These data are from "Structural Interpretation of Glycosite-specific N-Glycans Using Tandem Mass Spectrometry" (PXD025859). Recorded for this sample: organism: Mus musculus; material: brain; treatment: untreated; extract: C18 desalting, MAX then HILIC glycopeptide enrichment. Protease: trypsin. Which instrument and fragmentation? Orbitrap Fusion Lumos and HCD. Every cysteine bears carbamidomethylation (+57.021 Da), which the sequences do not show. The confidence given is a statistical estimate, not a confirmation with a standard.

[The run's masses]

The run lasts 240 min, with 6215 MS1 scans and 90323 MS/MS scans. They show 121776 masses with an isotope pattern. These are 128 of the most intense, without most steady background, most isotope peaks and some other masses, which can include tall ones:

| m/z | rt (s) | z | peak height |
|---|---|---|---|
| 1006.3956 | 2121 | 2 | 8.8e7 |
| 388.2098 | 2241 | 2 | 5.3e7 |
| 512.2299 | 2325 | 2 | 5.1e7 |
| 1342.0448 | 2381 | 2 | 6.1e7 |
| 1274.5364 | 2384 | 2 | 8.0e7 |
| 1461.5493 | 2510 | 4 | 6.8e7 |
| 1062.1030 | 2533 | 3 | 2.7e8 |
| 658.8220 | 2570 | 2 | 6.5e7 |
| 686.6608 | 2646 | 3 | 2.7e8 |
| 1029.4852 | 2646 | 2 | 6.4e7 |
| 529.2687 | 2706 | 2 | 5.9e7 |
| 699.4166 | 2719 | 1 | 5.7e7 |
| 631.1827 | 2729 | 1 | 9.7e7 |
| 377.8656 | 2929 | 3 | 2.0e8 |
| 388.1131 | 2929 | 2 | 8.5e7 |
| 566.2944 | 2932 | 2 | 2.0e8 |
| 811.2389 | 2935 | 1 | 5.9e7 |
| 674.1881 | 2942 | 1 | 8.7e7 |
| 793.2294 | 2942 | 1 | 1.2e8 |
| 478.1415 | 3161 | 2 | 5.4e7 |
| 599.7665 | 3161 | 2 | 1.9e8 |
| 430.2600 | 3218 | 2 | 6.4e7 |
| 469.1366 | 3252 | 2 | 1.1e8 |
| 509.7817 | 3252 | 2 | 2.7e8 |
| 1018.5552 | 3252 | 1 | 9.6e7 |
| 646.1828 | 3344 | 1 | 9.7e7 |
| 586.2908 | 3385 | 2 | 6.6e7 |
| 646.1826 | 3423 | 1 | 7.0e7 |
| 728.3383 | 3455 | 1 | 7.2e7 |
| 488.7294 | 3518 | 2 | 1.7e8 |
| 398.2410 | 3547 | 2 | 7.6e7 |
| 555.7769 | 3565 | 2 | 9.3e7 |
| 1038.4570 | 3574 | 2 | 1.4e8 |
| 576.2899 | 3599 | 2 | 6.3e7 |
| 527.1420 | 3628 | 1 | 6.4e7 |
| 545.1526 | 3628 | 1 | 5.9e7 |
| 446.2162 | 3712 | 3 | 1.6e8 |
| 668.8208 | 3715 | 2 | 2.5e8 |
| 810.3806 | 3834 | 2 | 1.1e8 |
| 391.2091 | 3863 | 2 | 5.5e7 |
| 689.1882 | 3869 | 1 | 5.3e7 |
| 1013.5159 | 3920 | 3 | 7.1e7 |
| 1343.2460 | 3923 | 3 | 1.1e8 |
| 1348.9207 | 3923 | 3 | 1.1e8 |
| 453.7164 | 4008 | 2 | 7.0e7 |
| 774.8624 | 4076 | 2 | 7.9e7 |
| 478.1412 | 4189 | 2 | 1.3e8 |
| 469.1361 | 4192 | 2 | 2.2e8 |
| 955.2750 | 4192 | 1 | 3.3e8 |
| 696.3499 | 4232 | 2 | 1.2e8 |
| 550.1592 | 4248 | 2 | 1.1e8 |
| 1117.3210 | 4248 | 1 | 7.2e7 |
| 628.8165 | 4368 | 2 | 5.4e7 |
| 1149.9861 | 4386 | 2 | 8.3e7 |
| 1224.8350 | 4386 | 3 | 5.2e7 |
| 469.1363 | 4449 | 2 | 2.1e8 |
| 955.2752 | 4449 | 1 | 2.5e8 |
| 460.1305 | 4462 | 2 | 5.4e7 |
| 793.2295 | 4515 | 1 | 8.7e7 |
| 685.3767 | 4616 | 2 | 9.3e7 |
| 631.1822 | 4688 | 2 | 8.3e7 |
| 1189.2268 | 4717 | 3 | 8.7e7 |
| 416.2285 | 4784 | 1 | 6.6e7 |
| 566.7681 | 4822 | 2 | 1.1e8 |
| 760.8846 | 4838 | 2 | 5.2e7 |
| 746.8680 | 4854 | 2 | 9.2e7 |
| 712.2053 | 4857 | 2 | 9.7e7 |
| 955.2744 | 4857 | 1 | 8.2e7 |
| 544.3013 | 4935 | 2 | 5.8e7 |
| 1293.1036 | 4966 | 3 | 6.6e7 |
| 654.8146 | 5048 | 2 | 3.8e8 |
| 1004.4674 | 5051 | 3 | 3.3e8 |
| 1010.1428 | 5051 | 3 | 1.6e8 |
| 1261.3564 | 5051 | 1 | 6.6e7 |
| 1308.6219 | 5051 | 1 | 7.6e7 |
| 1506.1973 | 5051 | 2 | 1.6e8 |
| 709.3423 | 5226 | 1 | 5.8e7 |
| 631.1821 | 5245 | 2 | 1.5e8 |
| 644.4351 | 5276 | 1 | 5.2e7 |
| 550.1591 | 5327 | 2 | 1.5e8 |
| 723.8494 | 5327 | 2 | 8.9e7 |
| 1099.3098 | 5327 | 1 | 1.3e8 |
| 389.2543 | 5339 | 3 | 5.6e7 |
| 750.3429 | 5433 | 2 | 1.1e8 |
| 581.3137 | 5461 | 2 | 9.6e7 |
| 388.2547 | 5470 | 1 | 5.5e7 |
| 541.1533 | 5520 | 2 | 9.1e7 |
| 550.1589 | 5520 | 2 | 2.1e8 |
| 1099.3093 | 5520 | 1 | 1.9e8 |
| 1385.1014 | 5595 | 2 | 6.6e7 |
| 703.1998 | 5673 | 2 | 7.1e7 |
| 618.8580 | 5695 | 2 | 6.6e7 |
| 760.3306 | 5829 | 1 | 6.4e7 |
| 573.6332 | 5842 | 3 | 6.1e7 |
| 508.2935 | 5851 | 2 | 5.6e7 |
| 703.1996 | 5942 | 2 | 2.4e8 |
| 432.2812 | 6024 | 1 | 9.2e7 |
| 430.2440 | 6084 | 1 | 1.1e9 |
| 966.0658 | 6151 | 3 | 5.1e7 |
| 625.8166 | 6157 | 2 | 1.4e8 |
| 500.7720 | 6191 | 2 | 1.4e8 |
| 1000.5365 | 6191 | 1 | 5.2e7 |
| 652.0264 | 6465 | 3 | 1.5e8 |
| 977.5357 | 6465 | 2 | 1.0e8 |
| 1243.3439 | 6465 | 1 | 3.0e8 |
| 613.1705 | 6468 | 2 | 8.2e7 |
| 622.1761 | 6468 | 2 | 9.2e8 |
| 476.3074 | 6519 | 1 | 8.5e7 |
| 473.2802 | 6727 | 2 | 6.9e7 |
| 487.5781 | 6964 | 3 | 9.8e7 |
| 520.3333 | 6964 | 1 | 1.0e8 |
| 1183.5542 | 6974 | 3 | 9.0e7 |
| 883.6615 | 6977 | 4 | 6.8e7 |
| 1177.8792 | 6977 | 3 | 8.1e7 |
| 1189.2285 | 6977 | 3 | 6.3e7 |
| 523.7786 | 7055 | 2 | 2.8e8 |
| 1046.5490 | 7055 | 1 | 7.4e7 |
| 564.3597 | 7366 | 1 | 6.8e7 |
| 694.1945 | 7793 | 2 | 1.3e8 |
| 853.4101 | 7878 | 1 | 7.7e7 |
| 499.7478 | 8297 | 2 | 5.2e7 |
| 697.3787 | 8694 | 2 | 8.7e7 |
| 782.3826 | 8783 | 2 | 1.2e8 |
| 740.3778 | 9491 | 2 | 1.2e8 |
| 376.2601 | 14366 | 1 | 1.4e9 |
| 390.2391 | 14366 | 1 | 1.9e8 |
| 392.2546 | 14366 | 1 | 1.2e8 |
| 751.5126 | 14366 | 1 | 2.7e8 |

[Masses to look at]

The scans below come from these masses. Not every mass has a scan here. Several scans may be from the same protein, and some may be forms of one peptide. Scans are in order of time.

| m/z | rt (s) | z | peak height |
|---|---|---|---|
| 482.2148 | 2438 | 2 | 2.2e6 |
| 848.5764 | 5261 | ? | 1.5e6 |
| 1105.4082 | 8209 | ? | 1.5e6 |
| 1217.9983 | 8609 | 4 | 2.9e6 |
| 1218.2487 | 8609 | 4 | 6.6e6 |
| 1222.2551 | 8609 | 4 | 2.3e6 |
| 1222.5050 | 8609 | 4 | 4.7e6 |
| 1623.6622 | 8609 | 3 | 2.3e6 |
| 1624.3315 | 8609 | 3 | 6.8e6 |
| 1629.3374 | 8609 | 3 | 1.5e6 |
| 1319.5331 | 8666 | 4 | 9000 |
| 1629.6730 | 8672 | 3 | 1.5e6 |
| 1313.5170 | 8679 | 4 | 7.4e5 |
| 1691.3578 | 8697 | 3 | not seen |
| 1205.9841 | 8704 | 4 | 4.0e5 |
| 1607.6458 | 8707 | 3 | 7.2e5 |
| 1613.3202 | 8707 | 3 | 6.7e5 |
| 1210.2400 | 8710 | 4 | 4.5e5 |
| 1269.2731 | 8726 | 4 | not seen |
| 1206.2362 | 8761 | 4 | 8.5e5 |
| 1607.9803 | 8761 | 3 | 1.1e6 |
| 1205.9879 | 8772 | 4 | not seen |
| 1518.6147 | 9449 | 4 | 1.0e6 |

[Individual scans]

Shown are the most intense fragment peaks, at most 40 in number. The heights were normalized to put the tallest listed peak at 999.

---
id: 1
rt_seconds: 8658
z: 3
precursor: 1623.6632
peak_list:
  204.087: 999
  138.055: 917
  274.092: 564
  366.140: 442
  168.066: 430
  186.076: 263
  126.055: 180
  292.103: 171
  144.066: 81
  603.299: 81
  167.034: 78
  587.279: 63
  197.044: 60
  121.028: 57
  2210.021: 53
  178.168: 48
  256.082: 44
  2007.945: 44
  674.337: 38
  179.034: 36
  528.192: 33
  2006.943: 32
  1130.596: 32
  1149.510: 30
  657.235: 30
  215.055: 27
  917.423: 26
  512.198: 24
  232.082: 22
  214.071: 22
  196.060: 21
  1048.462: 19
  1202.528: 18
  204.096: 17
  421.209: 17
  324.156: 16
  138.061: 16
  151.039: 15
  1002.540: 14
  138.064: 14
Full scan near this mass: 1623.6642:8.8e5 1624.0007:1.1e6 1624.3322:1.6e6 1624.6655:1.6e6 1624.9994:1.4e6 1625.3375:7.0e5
Candidate: AVISMLNETMNEAPEETK, glycosylated (about 2862 Da of glycan, composition uncertain) (fairly high)
Peak identities: 603.30 = y_5+, 674.34 = y_6+ +A, 917.42 = y_8+ +NE, 1048.46 = y_9+ +M, 1149.51 = y_10+ +T, 138.06 = oxonium HexNAc fragment, 144.07 = oxonium HexNAc fragment, 168.07 = oxonium HexNAc-2H2O, 186.08 = oxonium HexNAc-H2O, 204.09 = oxonium HexNAc, 274.09 = oxonium NeuAc-H2O, 292.10 = oxonium NeuAc, 366.14 = oxonium HexHexNAc, 512.20 = oxonium HexHexNAcFuc, 528.19 = oxonium Hex2HexNAc, 657.24 = oxonium HexHexNAcNeuAc, 2006.94 = Y0+, 2210.02 = Y1+, 2007.95 = Y0+ 13C

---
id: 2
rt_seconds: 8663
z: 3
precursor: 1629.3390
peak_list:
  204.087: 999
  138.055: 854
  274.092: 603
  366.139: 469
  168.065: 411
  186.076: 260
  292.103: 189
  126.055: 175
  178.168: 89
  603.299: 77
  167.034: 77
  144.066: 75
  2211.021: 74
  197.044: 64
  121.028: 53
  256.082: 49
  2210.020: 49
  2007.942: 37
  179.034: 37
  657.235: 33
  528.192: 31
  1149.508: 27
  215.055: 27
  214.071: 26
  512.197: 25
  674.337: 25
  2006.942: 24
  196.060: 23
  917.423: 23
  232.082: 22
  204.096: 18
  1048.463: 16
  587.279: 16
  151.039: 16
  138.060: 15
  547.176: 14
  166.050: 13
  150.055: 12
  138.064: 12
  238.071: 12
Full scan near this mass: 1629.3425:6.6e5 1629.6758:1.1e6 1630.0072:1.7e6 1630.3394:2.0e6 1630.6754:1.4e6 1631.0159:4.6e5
Candidate: AVISMLNETMNEAPEETK with an N-glycan of about 2879 Da, composition not settled (fairly high)
Peak identities: 603.30 = y_5+, 674.34 = y_6+ +A, 917.42 = y_8+ +NE, 1048.46 = y_9+ +M, 1149.51 = y_10+ +T, 138.06 = oxonium HexNAc fragment, 144.07 = oxonium HexNAc fragment, 168.07 = oxonium HexNAc-2H2O, 186.08 = oxonium HexNAc-H2O, 204.09 = oxonium HexNAc, 274.09 = oxonium NeuAc-H2O, 292.10 = oxonium NeuAc, 366.14 = oxonium HexHexNAc, 512.20 = oxonium HexHexNAcFuc, 528.19 = oxonium Hex2HexNAc, 657.24 = oxonium HexHexNAcNeuAc, 2006.94 = Y0+, 2210.02 = Y1+, 2007.94 = Y0+ 13C, 2211.02 = Y1+ 13C

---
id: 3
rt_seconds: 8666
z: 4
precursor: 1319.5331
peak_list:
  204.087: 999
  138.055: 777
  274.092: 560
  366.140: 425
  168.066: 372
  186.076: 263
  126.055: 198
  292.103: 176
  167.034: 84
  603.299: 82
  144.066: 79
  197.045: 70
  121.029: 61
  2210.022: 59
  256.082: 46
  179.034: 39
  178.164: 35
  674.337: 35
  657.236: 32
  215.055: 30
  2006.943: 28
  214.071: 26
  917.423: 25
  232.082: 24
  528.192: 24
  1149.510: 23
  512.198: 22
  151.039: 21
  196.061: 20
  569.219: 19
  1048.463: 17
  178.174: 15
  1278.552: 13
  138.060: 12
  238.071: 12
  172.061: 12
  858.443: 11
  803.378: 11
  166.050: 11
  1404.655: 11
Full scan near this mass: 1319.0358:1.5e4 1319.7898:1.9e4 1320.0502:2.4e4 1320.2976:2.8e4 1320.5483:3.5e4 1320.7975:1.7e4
Candidate: AVISMLNETMNEAPEETK, glycosylated (about 3268 Da of glycan, composition uncertain) (fairly high)
Peak identities: 603.30 = y_5+, 674.34 = y_6+ +A, 803.38 = y_7+ +E, 917.42 = y_8+ +N, 1048.46 = y_9+ +M, 1149.51 = y_10+ +T, 1278.55 = y_11+ +E, 858.44 = b_8+, 1404.66 = b_13+, 138.06 = oxonium HexNAc fragment, 144.07 = oxonium HexNAc fragment, 168.07 = oxonium HexNAc-2H2O, 186.08 = oxonium HexNAc-H2O, 204.09 = oxonium HexNAc, 274.09 = oxonium NeuAc-H2O, 292.10 = oxonium NeuAc, 366.14 = oxonium HexHexNAc, 512.20 = oxonium HexHexNAcFuc, 528.19 = oxonium Hex2HexNAc, 657.24 = oxonium HexHexNAcNeuAc, 2006.94 = Y0+, 2210.02 = Y1+

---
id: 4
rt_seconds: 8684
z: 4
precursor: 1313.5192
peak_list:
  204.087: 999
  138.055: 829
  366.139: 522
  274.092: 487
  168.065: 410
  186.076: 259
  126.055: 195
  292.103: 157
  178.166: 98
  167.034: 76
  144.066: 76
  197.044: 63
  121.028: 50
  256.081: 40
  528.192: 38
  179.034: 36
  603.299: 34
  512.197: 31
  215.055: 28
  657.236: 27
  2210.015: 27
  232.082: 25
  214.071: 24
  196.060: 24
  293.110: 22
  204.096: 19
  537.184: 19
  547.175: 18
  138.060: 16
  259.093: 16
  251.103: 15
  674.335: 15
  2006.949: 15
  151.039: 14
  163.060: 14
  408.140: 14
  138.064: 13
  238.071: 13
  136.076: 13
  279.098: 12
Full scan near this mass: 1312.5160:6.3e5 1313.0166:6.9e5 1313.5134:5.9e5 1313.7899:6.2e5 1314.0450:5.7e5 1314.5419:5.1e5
Candidate: unidentified

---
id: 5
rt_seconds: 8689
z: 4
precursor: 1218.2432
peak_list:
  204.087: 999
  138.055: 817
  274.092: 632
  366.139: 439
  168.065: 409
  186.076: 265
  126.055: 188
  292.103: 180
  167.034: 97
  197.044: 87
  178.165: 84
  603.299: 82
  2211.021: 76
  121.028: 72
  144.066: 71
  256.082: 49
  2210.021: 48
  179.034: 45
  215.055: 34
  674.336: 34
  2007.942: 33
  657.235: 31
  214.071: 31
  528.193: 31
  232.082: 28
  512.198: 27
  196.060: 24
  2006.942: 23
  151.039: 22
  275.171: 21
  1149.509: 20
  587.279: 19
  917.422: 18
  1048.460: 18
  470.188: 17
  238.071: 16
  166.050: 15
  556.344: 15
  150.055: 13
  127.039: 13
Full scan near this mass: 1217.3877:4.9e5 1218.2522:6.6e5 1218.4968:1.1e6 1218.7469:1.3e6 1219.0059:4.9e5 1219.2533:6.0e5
Candidate: AVISMLNETMNEAPEETK carrying about 2862 Da of N-glycan of unsettled composition, taking the precursor as the M+1 isotope peak (fairly high)
Peak identities: 603.30 = y_5+, 674.34 = y_6+ +A, 917.42 = y_8+ +NE, 1048.46 = y_9+ +M, 1149.51 = y_10+ +T, 138.06 = oxonium HexNAc fragment, 144.07 = oxonium HexNAc fragment, 168.07 = oxonium HexNAc-2H2O, 186.08 = oxonium HexNAc-H2O, 204.09 = oxonium HexNAc, 274.09 = oxonium NeuAc-H2O, 292.10 = oxonium NeuAc, 366.14 = oxonium HexHexNAc, 512.20 = oxonium HexHexNAcFuc, 528.19 = oxonium Hex2HexNAc, 657.24 = oxonium HexHexNAcNeuAc, 2006.94 = Y0+, 2210.02 = Y1+, 2007.94 = Y0+ 13C, 2211.02 = Y1+ 13C

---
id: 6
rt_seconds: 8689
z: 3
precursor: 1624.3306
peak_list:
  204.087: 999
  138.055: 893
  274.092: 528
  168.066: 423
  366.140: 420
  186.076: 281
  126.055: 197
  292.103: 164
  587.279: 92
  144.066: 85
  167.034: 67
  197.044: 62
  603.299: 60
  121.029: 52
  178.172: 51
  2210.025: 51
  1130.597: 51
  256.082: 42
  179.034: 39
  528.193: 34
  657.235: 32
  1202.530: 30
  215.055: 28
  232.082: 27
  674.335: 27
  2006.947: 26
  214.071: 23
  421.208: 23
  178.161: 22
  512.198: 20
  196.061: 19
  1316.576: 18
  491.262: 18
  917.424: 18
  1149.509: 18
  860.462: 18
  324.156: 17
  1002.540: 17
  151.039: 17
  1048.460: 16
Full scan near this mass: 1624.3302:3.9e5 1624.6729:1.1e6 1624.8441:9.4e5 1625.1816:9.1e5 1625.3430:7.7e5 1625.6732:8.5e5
Candidate: AVISMLNETMNEAPEETK with an N-glycan of about 2864 Da, composition not settled (fairly high)
Peak identities: 603.30 = y_5+, 674.34 = y_6+ +A, 917.42 = y_8+ +NE, 1048.46 = y_9+ +M, 1149.51 = y_10+ +T, 1316.58 = b_12-NH3+, 138.06 = oxonium HexNAc fragment, 144.07 = oxonium HexNAc fragment, 168.07 = oxonium HexNAc-2H2O, 186.08 = oxonium HexNAc-H2O, 204.09 = oxonium HexNAc, 366.14 = oxonium HexHexNAc, 512.20 = oxonium HexHexNAcFuc, 528.19 = oxonium Hex2HexNAc, 2006.95 = Y0+, 2210.03 = Y1+

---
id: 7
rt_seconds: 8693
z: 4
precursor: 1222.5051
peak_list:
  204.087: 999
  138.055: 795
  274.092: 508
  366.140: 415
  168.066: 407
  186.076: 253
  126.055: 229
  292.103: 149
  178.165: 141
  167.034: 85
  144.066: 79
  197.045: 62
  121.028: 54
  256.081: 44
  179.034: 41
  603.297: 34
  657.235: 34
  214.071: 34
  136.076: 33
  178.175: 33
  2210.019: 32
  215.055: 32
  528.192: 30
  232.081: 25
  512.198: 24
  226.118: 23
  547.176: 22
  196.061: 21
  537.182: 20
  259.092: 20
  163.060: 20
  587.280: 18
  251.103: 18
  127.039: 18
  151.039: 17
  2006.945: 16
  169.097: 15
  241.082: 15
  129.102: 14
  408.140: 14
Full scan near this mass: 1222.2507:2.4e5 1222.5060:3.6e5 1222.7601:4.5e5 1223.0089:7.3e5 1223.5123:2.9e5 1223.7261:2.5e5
Candidate: unassigned

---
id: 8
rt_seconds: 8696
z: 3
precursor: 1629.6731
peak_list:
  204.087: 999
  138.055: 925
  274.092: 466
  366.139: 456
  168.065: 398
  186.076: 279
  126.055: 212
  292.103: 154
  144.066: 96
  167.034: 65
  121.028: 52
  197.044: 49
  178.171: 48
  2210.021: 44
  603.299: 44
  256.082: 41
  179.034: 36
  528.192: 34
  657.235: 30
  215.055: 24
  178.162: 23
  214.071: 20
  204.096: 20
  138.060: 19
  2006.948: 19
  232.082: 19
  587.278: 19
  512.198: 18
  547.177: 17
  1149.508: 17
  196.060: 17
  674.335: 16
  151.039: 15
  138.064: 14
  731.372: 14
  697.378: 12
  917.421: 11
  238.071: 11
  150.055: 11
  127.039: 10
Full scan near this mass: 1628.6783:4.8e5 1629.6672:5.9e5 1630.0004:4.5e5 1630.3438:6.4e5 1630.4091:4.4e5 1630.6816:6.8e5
Candidate: AVISMLNETMNEAPEETK plus an N-glycan near 2880 Da; its composition is open (fairly high)
Peak identities: 603.30 = y_5+, 674.34 = y_6+ +A, 917.42 = y_8+ +NE, 1149.51 = y_10+ +TM, 138.06 = oxonium HexNAc fragment, 144.07 = oxonium HexNAc fragment, 168.07 = oxonium HexNAc-2H2O, 186.08 = oxonium HexNAc-H2O, 204.09 = oxonium HexNAc, 366.14 = oxonium HexHexNAc, 528.19 = oxonium Hex2HexNAc, 2006.95 = Y0+, 2210.02 = Y1+

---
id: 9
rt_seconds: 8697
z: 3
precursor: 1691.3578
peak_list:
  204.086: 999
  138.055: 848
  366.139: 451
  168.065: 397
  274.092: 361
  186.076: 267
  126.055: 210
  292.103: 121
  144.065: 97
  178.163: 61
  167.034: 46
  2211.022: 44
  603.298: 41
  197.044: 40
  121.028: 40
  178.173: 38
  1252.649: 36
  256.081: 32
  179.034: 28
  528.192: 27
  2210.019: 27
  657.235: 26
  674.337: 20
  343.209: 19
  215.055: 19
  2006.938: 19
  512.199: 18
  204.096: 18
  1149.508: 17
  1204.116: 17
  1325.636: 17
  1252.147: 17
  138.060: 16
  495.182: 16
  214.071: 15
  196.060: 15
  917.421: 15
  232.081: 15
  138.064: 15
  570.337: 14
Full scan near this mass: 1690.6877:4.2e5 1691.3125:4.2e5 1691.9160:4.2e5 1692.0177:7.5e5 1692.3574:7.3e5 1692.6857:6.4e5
Candidate: AVISMLNETMNEAPEETK carrying about 3065 Da of N-glycan of unsettled composition (fairly high)
Peak identities: 603.30 = y_5+, 674.34 = y_6+ +A, 917.42 = y_8+ +NE, 1149.51 = y_10+ +TM, 138.06 = oxonium HexNAc fragment, 144.07 = oxonium HexNAc fragment, 168.07 = oxonium HexNAc-2H2O, 186.08 = oxonium HexNAc-H2O, 204.09 = oxonium HexNAc, 274.09 = oxonium NeuAc-H2O, 292.10 = oxonium NeuAc, 366.14 = oxonium HexHexNAc, 512.20 = oxonium HexHexNAcFuc, 528.19 = oxonium Hex2HexNAc, 657.24 = oxonium HexHexNAcNeuAc, 2006.94 = Y0+, 2210.02 = Y1+, 2211.02 = Y1+ 13C

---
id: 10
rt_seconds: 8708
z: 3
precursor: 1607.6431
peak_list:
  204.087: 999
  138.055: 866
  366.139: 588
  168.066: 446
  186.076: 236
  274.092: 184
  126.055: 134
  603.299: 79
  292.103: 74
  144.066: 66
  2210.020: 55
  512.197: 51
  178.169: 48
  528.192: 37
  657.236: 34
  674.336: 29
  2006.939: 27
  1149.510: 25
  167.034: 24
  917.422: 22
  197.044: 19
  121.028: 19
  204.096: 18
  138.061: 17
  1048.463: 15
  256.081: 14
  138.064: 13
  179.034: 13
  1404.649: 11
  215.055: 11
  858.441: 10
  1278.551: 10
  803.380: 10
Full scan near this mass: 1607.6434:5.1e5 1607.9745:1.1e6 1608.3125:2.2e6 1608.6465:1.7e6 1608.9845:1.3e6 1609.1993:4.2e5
Candidate: AVISMLNETMNEAPEETK with an N-glycan of about 2814 Da, composition not settled (fairly high)
Peak identities: 603.30 = y_5+, 674.34 = y_6+ +A, 803.38 = y_7+ +E, 917.42 = y_8+ +N, 1048.46 = y_9+ +M, 1149.51 = y_10+ +T, 1278.55 = y_11+ +E, 858.44 = b_8+, 1404.65 = b_13+, 138.06 = oxonium HexNAc fragment, 144.07 = oxonium HexNAc fragment, 168.07 = oxonium HexNAc-2H2O, 186.08 = oxonium HexNAc-H2O, 204.09 = oxonium HexNAc, 274.09 = oxonium NeuAc-H2O, 292.10 = oxonium NeuAc, 366.14 = oxonium HexHexNAc, 528.19 = oxonium Hex2HexNAc, 657.24 = oxonium HexHexNAcNeuAc, 2006.94 = Y0+, 2210.02 = Y1+

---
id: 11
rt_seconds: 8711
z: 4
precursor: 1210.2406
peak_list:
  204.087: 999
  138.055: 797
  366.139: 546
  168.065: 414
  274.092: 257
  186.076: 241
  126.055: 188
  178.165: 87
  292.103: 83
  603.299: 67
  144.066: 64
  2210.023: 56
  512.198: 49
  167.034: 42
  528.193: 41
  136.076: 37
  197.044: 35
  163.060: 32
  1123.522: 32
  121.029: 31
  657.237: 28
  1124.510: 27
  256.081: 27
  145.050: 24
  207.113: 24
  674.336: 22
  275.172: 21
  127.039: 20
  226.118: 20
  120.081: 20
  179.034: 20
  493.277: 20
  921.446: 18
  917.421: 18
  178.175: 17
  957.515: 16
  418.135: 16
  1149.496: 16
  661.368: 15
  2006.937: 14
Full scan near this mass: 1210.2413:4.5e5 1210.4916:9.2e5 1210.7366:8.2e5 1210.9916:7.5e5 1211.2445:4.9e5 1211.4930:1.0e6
Candidate: AVISMLN(HexNAc7Hex6Fuc1NeuAc1)ETMNEAPEETK (fairly high)
Peak identities: 603.30 = y_5+, 674.34 = y_6+ +A, 917.42 = y_8+ +NE, 1149.50 = y_10+ +TM, 138.06 = oxonium HexNAc fragment, 144.07 = oxonium HexNAc fragment, 168.07 = oxonium HexNAc-2H2O, 186.08 = oxonium HexNAc-H2O, 204.09 = oxonium HexNAc, 274.09 = oxonium NeuAc-H2O, 292.10 = oxonium NeuAc, 366.14 = oxonium HexHexNAc, 512.20 = oxonium HexHexNAcFuc, 528.19 = oxonium Hex2HexNAc, 657.24 = oxonium HexHexNAcNeuAc, 2006.94 = Y0+, 2210.02 = Y1+

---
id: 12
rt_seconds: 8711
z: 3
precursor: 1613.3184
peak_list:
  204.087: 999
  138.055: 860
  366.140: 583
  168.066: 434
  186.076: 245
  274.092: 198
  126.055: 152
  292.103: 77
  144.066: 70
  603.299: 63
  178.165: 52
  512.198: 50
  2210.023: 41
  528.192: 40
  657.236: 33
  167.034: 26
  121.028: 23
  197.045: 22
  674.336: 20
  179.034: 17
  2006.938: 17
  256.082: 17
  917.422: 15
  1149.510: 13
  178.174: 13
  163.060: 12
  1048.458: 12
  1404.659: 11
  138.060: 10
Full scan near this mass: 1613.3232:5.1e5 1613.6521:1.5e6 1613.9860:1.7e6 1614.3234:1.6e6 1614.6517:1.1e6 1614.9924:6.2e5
Candidate: AVISMLN(HexNAc7Hex6Fuc1NeuAc1)ETMNEAPEETK (fairly high)
Peak identities: 603.30 = y_5+, 674.34 = y_6+ +A, 917.42 = y_8+ +NE, 1048.46 = y_9+ +M, 1149.51 = y_10+ +T, 1404.66 = b_13+, 138.06 = oxonium HexNAc fragment, 144.07 = oxonium HexNAc fragment, 168.07 = oxonium HexNAc-2H2O, 186.08 = oxonium HexNAc-H2O, 204.09 = oxonium HexNAc, 274.09 = oxonium NeuAc-H2O, 292.10 = oxonium NeuAc, 366.14 = oxonium HexHexNAc, 512.20 = oxonium HexHexNAcFuc, 528.19 = oxonium Hex2HexNAc, 657.24 = oxonium HexHexNAcNeuAc, 2006.94 = Y0+, 2210.02 = Y1+

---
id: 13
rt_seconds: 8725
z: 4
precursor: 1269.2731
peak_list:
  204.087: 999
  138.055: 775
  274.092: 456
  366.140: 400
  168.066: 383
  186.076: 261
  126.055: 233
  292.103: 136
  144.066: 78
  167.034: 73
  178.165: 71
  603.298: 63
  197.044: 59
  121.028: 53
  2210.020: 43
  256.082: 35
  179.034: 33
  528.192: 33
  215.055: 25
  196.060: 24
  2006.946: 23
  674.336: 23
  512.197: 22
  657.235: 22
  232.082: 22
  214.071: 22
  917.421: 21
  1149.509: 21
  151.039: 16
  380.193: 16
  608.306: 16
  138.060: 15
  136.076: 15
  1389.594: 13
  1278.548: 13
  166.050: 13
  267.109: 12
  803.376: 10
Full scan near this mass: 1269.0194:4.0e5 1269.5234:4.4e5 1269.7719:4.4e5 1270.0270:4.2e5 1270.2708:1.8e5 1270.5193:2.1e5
Candidate: AVISMLNETMNEAPEETK plus an N-glycan near 3065 Da; its composition is open, taking the precursor as the M+2 isotope peak (fairly high)
Peak identities: 603.30 = y_5+, 674.34 = y_6+ +A, 803.38 = y_7+ +E, 917.42 = y_8+ +N, 1149.51 = y_10+ +TM, 1278.55 = y_11+ +E, 138.06 = oxonium HexNAc fragment, 144.07 = oxonium HexNAc fragment, 168.07 = oxonium HexNAc-2H2O, 186.08 = oxonium HexNAc-H2O, 204.09 = oxonium HexNAc, 274.09 = oxonium NeuAc-H2O, 292.10 = oxonium NeuAc, 366.14 = oxonium HexHexNAc, 512.20 = oxonium HexHexNAcFuc, 528.19 = oxonium Hex2HexNAc, 657.24 = oxonium HexHexNAcNeuAc, 2006.95 = Y0+, 2210.02 = Y1+

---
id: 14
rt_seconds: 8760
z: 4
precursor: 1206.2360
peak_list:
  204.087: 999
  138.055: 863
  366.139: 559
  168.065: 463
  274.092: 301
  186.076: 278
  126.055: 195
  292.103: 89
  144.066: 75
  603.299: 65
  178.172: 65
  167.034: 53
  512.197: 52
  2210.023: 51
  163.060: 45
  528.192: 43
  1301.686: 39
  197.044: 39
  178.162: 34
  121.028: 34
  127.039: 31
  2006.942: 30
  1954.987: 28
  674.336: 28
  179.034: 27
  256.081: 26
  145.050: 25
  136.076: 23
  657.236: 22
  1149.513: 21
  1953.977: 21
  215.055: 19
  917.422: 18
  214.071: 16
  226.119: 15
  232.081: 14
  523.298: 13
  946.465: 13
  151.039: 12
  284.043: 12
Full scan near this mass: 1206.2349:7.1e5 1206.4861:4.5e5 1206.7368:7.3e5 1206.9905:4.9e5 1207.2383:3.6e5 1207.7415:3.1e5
Candidate: AVISMLNETMNEAPEETK, glycosylated (about 2814 Da of glycan, composition uncertain), taking the precursor as the M+1 isotope peak (fairly high)
Peak identities: 603.30 = y_5+, 674.34 = y_6+ +A, 917.42 = y_8+ +NE, 1149.51 = y_10+ +TM, 138.06 = oxonium HexNAc fragment, 144.07 = oxonium HexNAc fragment, 168.07 = oxonium HexNAc-2H2O, 186.08 = oxonium HexNAc-H2O, 204.09 = oxonium HexNAc, 274.09 = oxonium NeuAc-H2O, 292.10 = oxonium NeuAc, 366.14 = oxonium HexHexNAc, 528.19 = oxonium Hex2HexNAc, 657.24 = oxonium HexHexNAcNeuAc, 2006.94 = Y0+, 2210.02 = Y1+

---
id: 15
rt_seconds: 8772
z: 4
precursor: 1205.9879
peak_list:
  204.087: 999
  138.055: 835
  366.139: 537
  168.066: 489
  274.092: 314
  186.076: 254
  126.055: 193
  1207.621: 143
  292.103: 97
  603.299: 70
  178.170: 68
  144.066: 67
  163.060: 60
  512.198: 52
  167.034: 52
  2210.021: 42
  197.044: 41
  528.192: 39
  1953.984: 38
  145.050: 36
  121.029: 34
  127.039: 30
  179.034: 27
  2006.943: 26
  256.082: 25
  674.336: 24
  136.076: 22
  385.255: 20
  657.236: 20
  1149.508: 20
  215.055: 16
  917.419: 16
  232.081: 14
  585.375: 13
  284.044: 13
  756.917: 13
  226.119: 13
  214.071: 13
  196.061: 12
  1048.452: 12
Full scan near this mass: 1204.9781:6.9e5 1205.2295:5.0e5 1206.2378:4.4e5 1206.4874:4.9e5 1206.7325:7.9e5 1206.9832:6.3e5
Candidate: AVISMLNETMNEAPEETK plus an N-glycan near 2814 Da; its composition is open (fairly high)
Peak identities: 603.30 = y_5+, 674.34 = y_6+ +A, 917.42 = y_8+ +NE, 1048.45 = y_9+ +M, 1149.51 = y_10+ +T, 138.06 = oxonium HexNAc fragment, 144.07 = oxonium HexNAc fragment, 168.07 = oxonium HexNAc-2H2O, 186.08 = oxonium HexNAc-H2O, 204.09 = oxonium HexNAc, 274.09 = oxonium NeuAc-H2O, 292.10 = oxonium NeuAc, 366.14 = oxonium HexHexNAc, 528.19 = oxonium Hex2HexNAc, 657.24 = oxonium HexHexNAcNeuAc, 2006.94 = Y0+, 2210.02 = Y1+

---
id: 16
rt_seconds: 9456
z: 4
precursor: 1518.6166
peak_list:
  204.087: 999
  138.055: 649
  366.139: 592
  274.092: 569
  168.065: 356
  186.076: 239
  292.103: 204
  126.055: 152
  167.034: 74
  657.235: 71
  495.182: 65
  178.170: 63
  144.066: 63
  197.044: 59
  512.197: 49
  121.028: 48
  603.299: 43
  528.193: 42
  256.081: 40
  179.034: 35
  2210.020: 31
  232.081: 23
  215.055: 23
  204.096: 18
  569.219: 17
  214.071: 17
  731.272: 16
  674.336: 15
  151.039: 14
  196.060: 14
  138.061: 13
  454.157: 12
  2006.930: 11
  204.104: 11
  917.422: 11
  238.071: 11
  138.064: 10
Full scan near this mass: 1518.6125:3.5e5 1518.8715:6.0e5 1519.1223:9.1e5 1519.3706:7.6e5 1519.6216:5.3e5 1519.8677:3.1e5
Candidate: not identified

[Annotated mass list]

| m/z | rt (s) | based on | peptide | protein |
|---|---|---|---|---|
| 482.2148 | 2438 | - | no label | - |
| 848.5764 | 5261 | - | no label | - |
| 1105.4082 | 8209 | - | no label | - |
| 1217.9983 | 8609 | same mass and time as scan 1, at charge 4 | AVISMLNETMNEAPEETK plus an N-glycan near 2862 Da; its composition is open | Slc1a2 |
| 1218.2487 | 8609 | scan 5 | AVISMLNETMNEAPEETK plus an N-glycan near 2862 Da; its composition is open, taking the precursor as the M+1 isotope peak | Slc1a2 |
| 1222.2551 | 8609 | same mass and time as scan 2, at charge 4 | AVISMLNETMNEAPEETK with an N-glycan of about 2879 Da, composition not settled | Slc1a2 |
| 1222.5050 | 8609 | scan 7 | no label | - |
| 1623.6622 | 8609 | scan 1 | AVISMLNETMNEAPEETK, glycosylated (about 2862 Da of glycan, composition uncertain) | Slc1a2 |
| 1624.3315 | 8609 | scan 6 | AVISMLNETMNEAPEETK with an N-glycan of about 2864 Da, composition not settled | Slc1a2 |
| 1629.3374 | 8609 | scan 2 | AVISMLNETMNEAPEETK carrying about 2879 Da of N-glycan of unsettled composition | Slc1a2 |
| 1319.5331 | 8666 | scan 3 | AVISMLNETMNEAPEETK carrying about 3268 Da of N-glycan of unsettled composition | Slc1a2 |
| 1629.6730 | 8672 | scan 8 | AVISMLNETMNEAPEETK carrying about 2880 Da of N-glycan of unsettled composition | Slc1a2 |
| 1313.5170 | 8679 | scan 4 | no label | - |
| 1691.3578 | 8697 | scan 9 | AVISMLNETMNEAPEETK plus an N-glycan near 3065 Da; its composition is open | Slc1a2 |
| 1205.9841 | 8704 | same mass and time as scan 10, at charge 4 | AVISMLNETMNEAPEETK with an N-glycan of about 2814 Da, composition not settled | Slc1a2 |
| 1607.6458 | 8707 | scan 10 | AVISMLNETMNEAPEETK with an N-glycan of about 2814 Da, composition not settled | Slc1a2 |
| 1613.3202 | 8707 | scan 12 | AVISMLN(HexNAc7Hex6Fuc1NeuAc1)ETMNEAPEETK | Slc1a2 |
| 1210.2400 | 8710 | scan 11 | AVISMLN(HexNAc7Hex6Fuc1NeuAc1)ETMNEAPEETK | Slc1a2 |
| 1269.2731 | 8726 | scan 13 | AVISMLNETMNEAPEETK carrying about 3065 Da of N-glycan of unsettled composition, taking the precursor as the M+2 isotope peak | Slc1a2 |
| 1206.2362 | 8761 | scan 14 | AVISMLNETMNEAPEETK carrying about 2814 Da of N-glycan of unsettled composition, taking the precursor as the M+1 isotope peak | Slc1a2 |
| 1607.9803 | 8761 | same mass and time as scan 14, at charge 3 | AVISMLNETMNEAPEETK plus an N-glycan near 2814 Da; its composition is open, taking the precursor as the M+1 isotope peak | Slc1a2 |
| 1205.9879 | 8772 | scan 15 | AVISMLNETMNEAPEETK carrying about 2814 Da of N-glycan of unsettled composition | Slc1a2 |
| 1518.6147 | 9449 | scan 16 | no label | - |